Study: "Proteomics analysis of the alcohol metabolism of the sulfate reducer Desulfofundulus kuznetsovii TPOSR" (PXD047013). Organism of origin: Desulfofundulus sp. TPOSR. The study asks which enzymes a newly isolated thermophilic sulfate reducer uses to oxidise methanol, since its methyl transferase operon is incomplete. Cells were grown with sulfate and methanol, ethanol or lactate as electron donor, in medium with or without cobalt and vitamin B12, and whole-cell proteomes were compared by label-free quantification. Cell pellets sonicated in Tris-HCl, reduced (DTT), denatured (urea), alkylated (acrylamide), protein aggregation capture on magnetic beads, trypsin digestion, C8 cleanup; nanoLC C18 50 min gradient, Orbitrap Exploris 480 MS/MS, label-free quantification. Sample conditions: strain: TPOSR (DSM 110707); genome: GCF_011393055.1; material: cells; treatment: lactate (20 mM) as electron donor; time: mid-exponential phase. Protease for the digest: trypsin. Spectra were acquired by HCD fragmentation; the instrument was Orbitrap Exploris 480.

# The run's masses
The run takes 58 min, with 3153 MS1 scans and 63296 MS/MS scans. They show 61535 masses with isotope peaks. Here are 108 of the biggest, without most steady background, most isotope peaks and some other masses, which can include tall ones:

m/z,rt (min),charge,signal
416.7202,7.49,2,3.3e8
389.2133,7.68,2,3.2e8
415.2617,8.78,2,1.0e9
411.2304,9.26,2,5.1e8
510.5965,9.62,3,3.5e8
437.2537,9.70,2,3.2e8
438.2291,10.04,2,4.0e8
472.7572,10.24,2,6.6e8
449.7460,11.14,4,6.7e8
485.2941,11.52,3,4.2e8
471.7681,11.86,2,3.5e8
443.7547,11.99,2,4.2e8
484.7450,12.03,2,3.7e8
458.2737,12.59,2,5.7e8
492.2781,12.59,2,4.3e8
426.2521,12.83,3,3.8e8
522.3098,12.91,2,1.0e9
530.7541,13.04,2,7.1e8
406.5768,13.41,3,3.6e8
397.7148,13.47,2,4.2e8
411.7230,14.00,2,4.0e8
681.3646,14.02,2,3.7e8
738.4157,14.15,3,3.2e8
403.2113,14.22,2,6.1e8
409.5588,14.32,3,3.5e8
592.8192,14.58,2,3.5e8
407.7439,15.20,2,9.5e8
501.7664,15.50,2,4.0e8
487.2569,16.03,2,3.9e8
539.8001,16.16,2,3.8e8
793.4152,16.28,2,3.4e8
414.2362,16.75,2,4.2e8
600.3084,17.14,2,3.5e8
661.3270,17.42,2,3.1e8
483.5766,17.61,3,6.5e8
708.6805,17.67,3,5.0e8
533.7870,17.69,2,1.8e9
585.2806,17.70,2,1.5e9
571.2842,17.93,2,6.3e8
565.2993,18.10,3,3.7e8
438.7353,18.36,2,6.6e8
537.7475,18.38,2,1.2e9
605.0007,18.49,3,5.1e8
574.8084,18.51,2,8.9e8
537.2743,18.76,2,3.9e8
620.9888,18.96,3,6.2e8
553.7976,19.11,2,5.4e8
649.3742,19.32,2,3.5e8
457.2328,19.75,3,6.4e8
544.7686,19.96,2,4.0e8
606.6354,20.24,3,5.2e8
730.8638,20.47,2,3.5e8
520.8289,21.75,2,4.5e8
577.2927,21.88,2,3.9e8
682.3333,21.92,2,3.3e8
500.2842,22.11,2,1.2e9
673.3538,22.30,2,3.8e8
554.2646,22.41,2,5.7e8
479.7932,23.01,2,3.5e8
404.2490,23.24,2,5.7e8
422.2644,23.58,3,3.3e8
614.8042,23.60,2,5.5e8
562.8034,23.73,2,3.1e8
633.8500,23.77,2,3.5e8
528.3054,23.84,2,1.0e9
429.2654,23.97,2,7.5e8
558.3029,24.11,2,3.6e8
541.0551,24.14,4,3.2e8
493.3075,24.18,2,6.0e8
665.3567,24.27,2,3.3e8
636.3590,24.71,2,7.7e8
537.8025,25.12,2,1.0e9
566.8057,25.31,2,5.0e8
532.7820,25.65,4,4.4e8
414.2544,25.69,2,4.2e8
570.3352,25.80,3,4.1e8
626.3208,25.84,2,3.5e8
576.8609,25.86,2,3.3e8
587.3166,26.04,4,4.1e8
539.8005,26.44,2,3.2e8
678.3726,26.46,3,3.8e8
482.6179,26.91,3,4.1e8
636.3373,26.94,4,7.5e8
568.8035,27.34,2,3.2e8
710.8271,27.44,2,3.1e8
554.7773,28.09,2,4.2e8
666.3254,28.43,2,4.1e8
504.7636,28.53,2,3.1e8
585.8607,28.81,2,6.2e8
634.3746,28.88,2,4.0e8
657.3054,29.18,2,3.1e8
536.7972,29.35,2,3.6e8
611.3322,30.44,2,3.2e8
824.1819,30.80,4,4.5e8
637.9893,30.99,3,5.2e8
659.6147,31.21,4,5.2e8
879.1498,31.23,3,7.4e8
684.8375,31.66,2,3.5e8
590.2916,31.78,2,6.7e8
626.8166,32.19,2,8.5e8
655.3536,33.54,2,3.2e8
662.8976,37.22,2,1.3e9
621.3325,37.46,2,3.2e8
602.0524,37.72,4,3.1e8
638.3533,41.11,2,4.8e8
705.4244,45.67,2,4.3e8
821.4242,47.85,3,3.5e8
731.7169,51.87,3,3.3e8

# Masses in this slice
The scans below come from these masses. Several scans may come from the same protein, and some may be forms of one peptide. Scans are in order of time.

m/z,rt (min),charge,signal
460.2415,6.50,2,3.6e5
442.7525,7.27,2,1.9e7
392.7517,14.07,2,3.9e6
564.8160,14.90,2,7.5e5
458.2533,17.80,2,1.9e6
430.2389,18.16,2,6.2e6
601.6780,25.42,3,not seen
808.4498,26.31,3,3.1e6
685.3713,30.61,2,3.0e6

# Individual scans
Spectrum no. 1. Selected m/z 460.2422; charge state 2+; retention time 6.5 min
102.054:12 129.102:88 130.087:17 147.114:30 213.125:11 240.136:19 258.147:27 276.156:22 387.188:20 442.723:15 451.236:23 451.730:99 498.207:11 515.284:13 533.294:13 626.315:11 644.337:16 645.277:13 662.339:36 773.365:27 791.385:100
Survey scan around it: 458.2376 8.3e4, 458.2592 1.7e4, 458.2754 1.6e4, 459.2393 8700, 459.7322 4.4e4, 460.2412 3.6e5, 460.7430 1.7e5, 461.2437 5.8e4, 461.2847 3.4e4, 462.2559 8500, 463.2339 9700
Labelled peaks: 147.114 = y(1), 276.156 = y(2), 533.294 = y(5), 662.339 = y(6), 258.147 = b(3), 387.188 = b(4), 644.337 = b(7), 773.365 = b(8), 129.102 = y(1)-H2O, 130.087 = y(1)-NH3, 515.284 = y(5)-H2O, 240.136 = b(3)-H2O, 626.315 = b(7)-H2O, 451.236 = precursor-H2O++, 451.730 = precursor-NH3++, 102.054 = E immonium
ID: SGLEGSLEK
Est. probability: 98%

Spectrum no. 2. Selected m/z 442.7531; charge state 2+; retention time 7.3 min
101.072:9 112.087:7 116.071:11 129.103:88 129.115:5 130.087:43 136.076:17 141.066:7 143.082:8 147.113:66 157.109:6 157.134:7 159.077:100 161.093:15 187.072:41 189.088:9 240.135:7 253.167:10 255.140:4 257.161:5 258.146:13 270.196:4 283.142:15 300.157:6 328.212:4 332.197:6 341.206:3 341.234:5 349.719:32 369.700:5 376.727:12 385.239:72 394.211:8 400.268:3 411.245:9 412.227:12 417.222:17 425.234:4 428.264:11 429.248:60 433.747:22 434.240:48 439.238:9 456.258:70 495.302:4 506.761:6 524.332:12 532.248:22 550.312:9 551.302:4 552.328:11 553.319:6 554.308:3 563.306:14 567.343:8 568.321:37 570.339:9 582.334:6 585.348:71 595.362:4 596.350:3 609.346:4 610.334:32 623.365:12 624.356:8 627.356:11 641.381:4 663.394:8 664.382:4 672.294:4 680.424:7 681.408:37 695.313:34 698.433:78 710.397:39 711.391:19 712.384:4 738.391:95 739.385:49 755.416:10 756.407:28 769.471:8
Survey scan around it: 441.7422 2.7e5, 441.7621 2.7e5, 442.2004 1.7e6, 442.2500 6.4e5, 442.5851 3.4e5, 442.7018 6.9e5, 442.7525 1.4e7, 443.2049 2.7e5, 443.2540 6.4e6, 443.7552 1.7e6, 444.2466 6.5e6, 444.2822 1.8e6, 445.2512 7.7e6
Labelled peaks: 147.113 = y(1), 332.197 = y(3), 429.248 = y(4), 585.348 = y(5), 698.433 = y(6), 349.719 = y(6)++, 769.471 = y(7), 385.239 = y(7)++, 187.072 = b(2), 300.157 = b(3), 456.258 = b(4), 610.334 = b(6), 738.391 = b(7), 369.700 = b(7)++, 129.103 = y(1)-H2O, 130.087 = y(1)-NH3, 257.161 = y(2)-H2O, 258.146 = y(2)-NH3, 568.321 = y(5)-NH3, 681.408 = y(6)-NH3, 341.206 = y(6)-NH3++, 376.727 = y(7)-NH3++, 159.077 = a(2), 428.264 = a(4), 582.334 = a(6), 710.397 = a(7), 433.747 = precursor-H2O++, 434.240 = precursor-NH3++, 270.196 = int. IR, 283.142 = int. PGQ, 101.072 = Q immonium, 112.087 = R-NH3 immonium, 129.115 = R immonium
ID: DAIRPGQK
Est. probability: 99%

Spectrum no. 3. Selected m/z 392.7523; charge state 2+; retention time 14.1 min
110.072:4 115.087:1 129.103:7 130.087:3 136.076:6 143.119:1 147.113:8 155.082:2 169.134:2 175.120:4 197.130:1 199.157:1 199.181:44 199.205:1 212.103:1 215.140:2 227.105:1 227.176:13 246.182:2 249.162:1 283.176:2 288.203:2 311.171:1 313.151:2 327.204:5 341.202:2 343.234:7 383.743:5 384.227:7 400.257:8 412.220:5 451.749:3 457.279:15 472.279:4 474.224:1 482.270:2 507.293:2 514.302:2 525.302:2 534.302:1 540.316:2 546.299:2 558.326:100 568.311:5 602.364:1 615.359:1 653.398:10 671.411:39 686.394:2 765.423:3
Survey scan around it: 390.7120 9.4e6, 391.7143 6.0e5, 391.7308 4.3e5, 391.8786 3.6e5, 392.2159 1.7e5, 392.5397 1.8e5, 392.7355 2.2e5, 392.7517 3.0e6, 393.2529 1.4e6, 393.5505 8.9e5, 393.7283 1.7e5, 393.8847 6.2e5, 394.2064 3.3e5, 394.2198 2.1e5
Labelled peaks: 147.113 = y(1), 246.182 = y(2), 343.234 = y(3), 400.257 = y(4), 457.279 = y(5), 558.326 = y(6), 671.411 = y(7), 227.176 = b(2), 129.103 = y(1)-H2O, 130.087 = y(1)-NH3, 540.316 = y(6)-H2O, 653.398 = y(7)-H2O, 327.204 = y(7)-H2O++, 199.181 = a(2), 383.743 = precursor-H2O++, 155.082 = int. GP, 169.134 = int. PV-CO, 197.130 = int. PV, 212.103 = int. GGP, 215.140 = int. LT, 311.171 = int. GGPV, 313.151 = int. TGGP
ID: ILTGGPVK
Est. probability: 99%

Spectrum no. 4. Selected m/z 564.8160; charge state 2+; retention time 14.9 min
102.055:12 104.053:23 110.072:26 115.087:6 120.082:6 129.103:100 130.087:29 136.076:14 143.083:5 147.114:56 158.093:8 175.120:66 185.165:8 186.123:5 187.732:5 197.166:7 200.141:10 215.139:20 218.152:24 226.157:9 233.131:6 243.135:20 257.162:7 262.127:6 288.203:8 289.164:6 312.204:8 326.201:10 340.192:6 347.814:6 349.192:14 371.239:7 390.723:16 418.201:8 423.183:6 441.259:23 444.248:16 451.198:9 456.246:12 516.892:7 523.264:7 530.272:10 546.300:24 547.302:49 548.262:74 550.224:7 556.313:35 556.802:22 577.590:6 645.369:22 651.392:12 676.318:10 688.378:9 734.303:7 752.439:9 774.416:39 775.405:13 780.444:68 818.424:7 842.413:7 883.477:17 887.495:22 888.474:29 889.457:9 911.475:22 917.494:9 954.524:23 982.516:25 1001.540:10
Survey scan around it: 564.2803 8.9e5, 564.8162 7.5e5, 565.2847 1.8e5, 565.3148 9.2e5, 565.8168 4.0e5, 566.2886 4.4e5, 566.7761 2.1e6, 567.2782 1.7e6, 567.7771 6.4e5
Labelled peaks: 147.114 = y(1), 218.152 = y(2), 349.192 = y(3), 688.378 = y(6), 441.259 = b(4), 651.392 = b(6), 326.201 = b(6)++, 780.444 = b(7), 390.723 = b(7)++, 911.475 = b(8), 456.246 = b(8)++, 982.516 = b(9), 129.103 = y(1)-H2O, 130.087 = y(1)-NH3, 200.141 = y(2)-H2O, 954.524 = a(9), 102.055 = E immonium, 104.053 = M immonium
ID: GRVQPLEMAK
Est. probability: 95%

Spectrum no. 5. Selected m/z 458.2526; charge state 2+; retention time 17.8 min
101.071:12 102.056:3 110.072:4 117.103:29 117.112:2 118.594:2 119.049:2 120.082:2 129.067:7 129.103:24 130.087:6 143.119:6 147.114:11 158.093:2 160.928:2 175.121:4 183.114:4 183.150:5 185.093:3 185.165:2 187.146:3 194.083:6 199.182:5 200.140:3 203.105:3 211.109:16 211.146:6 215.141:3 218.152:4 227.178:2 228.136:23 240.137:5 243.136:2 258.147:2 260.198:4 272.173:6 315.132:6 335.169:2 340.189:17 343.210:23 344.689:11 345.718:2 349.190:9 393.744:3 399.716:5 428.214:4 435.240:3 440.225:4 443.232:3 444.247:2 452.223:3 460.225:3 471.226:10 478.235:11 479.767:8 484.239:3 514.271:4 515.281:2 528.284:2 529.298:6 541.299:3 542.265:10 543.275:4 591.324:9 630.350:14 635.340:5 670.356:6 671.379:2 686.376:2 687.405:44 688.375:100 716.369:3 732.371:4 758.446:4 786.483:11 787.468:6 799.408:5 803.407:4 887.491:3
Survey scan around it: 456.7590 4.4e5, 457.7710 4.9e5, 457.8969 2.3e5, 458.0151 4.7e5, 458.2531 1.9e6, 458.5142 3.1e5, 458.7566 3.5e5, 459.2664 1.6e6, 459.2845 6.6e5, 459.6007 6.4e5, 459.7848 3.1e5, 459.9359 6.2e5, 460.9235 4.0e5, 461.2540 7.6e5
Compared with scan 4, the neutral mass is about 213.13 Da lighter. Recurring here: scan 4's y(1), y(2), y(3) and y(6). Moved by the same mass: scan 4's b(4) to 228.136 (b(2) here).
Labelled peaks: 147.114 = y(1), 218.152 = y(2), 349.190 = y(3), 478.235 = y(4), 591.324 = y(5), 688.375 = y(6), 344.689 = y(6)++, 228.136 = b(2), 129.103 = y(1)-H2O, 130.087 = y(1)-NH3, 460.225 = y(4)-H2O, 670.356 = y(6)-H2O, 799.408 = y(7)-NH3, 399.716 = y(7)-H2O++, 211.109 = b(2)-NH3, 200.140 = a(2), 340.189 = int. PLE, 542.265 = int. PLEMA, 101.071 = Q immonium, 102.056 = E immonium
ID: VQPLEMAK
Est. probability: 98%

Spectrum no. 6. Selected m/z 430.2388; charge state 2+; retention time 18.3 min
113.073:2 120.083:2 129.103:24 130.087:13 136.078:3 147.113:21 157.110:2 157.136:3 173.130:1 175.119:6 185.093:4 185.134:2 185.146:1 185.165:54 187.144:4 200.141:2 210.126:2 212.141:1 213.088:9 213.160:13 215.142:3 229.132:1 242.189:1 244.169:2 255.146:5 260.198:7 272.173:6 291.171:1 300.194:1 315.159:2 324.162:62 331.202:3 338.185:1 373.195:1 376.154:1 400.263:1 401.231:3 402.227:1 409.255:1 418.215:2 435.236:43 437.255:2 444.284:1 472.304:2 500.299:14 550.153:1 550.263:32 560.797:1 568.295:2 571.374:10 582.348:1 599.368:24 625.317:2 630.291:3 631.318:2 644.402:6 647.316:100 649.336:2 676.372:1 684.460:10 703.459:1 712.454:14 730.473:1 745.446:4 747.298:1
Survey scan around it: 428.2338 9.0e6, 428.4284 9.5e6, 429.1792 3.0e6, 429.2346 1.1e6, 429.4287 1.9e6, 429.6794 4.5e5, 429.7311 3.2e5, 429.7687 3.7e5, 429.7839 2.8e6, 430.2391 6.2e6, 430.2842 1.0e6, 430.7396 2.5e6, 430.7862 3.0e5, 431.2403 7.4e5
Labelled peaks: 175.119 = y(1), 272.173 = y(2), 435.236 = y(3), 550.263 = y(4), 647.316 = y(5), 324.162 = y(5)++, 213.160 = b(2), 157.110 = y(1)-H2O, 255.146 = y(2)-NH3, 630.291 = y(5)-NH3, 315.159 = y(5)-H2O++, 185.165 = a(2), 185.093 = int. PD-CO, 213.088 = int. PD, 376.154 = int. PDY, 136.078 = Y immonium
ID: VIPDYPR
Est. probability: 98%

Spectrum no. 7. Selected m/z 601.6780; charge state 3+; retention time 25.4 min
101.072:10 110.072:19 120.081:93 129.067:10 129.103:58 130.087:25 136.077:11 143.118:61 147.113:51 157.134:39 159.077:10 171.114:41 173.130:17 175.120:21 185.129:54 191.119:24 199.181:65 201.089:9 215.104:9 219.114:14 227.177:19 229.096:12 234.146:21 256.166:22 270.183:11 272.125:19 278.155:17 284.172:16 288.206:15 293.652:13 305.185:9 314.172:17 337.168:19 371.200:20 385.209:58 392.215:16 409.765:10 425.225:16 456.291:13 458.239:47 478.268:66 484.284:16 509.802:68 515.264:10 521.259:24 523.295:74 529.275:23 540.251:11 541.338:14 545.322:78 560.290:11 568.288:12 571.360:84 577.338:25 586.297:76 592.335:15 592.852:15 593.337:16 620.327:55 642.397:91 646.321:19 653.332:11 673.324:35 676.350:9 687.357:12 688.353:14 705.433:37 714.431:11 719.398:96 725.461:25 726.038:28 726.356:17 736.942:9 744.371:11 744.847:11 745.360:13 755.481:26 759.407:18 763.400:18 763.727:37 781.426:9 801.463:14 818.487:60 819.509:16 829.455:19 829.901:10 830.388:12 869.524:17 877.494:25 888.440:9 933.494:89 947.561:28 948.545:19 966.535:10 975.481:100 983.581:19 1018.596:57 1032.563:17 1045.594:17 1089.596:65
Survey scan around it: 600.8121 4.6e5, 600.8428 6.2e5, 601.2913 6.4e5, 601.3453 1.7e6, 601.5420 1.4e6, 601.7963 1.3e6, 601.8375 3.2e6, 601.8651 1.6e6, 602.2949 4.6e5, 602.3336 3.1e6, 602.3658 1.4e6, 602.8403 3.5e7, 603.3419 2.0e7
Labelled peaks: nothing assigned
ID: unassigned
A peptide near this m/z would explain some peaks: IAAELKVPFSK (2+), giving 147.113 = y(1), 185.129 = b(2), 234.146 = y(2), 256.166 = b(3), 385.209 = b(4), 478.268 = y(4), 577.338 = y(5), 705.433 = y(6), 725.461 = b(7), 947.561 = y(8), 1018.596 = y(9)

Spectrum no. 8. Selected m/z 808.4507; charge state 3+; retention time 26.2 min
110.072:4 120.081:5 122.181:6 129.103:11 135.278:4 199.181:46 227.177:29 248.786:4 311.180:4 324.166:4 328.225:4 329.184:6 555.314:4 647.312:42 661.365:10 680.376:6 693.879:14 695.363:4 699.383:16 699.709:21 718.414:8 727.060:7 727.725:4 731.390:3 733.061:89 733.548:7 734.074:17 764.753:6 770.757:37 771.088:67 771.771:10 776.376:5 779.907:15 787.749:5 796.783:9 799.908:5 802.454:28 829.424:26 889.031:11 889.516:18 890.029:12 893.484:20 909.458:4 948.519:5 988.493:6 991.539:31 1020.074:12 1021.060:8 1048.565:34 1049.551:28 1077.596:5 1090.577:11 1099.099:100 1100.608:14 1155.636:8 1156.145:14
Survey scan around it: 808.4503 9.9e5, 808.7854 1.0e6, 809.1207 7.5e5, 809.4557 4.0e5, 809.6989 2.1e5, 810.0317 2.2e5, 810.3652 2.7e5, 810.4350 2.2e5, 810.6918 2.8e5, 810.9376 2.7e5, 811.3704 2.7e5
Labelled peaks: 647.312 = y(7), 324.166 = y(7)++, 988.493 = y(10), 693.879 = y(13)++, 779.907 = y(15)++, 829.424 = y(16)++, 893.484 = y(17)++, 991.539 = y(19)++, 1020.074 = y(20)++, 1048.565 = y(21)++, 699.383 = y(21)+++, 1099.099 = y(22)++, 733.061 = y(22)+++, 1155.636 = y(23)++, 770.757 = y(23)+++, 227.177 = b(2), 328.225 = b(3), 718.414 = b(14)++, 889.031 = b(17)++, 1090.577 = y(22)-NH3++, 199.181 = a(2), 802.454 = precursor-H2O+++, 329.184 = int. LTGG, 771.088 = y(23)+++ isotope, 1156.145 = y(23)++ isotope
ID: ILTGGPVKVGDRIEVLEPGSSSGR
Est. probability: 90%

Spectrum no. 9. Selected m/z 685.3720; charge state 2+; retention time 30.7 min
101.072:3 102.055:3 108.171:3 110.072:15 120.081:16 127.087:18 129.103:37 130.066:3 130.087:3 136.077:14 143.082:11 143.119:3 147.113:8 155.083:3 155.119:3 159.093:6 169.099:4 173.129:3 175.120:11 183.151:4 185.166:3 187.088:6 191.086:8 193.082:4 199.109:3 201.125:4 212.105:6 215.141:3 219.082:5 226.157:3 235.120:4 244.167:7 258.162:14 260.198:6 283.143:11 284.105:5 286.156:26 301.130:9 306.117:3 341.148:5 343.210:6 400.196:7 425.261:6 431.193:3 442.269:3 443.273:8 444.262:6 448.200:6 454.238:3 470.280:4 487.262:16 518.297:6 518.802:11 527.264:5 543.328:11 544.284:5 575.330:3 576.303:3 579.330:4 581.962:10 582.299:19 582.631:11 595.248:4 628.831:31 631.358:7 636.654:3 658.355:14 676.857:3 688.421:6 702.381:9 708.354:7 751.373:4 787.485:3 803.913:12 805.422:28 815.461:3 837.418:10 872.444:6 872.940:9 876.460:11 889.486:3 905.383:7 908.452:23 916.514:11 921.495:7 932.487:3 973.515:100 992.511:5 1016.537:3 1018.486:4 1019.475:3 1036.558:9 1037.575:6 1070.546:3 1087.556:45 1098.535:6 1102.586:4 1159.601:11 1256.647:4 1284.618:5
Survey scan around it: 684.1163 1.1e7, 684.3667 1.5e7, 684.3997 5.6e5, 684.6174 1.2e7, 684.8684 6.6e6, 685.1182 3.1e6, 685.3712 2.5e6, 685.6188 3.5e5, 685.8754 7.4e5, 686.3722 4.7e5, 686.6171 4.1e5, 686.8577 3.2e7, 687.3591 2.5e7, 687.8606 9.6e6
Labelled peaks: 175.120 = y(1), 702.381 = y(6), 815.461 = y(7), 916.514 = y(8), 1102.586 = y(10), 1159.601 = y(11), 1256.647 = y(12), 628.831 = y(12)++, 183.151 = a(2), 676.857 = precursor-NH3++, 102.055 = E immonium
ID: IPGGETLAEVVER
Est. probability: 90%

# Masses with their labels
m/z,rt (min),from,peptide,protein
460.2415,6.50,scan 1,SGLEGSLEK,FHA domain-containing protein (A0A1M6BPK1)
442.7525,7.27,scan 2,DAIRPGQK,apt
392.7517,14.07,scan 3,ILTGGPVK,MOSC domain-containing protein (A0A1M6ACL8)
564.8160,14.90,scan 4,GRVQPLEMAK,FHA domain-containing protein (A0A1M6BPK1)
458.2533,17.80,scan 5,VQPLEMAK,FHA domain-containing protein (A0A1M6BPK1)
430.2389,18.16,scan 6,VIPDYPR,apt
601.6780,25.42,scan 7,not assigned,-
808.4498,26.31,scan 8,ILTGGPVKVGDRIEVLEPGSSSGR,MOSC domain-containing protein (A0A1M6ACL8)
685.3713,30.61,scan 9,IPGGETLAEVVER,cobC

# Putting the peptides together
- Scans 1, 4 and 5: 3 peptides of FHA domain-containing protein (SAMN02745219_00464, A0A1M6BPK1, Desulfofundulus thermosubterraneus). These scans cover residues 5-13 and 25-34 of its 259 residues.
- Scans 2 and 6: 2 peptides of Adenine phosphoribosyltransferase (apt, A0A1M6LXN9, Desulfofundulus thermosubterraneus). These scans cover residues 9-15 and 106-113 of its 172 residues.
- Scans 3 and 8: 2 peptides of MOSC domain-containing protein (SAMN02745219_00097, A0A1M6ACL8, Desulfofundulus thermosubterraneus). These scans cover residues 128-151 of its 151 residues.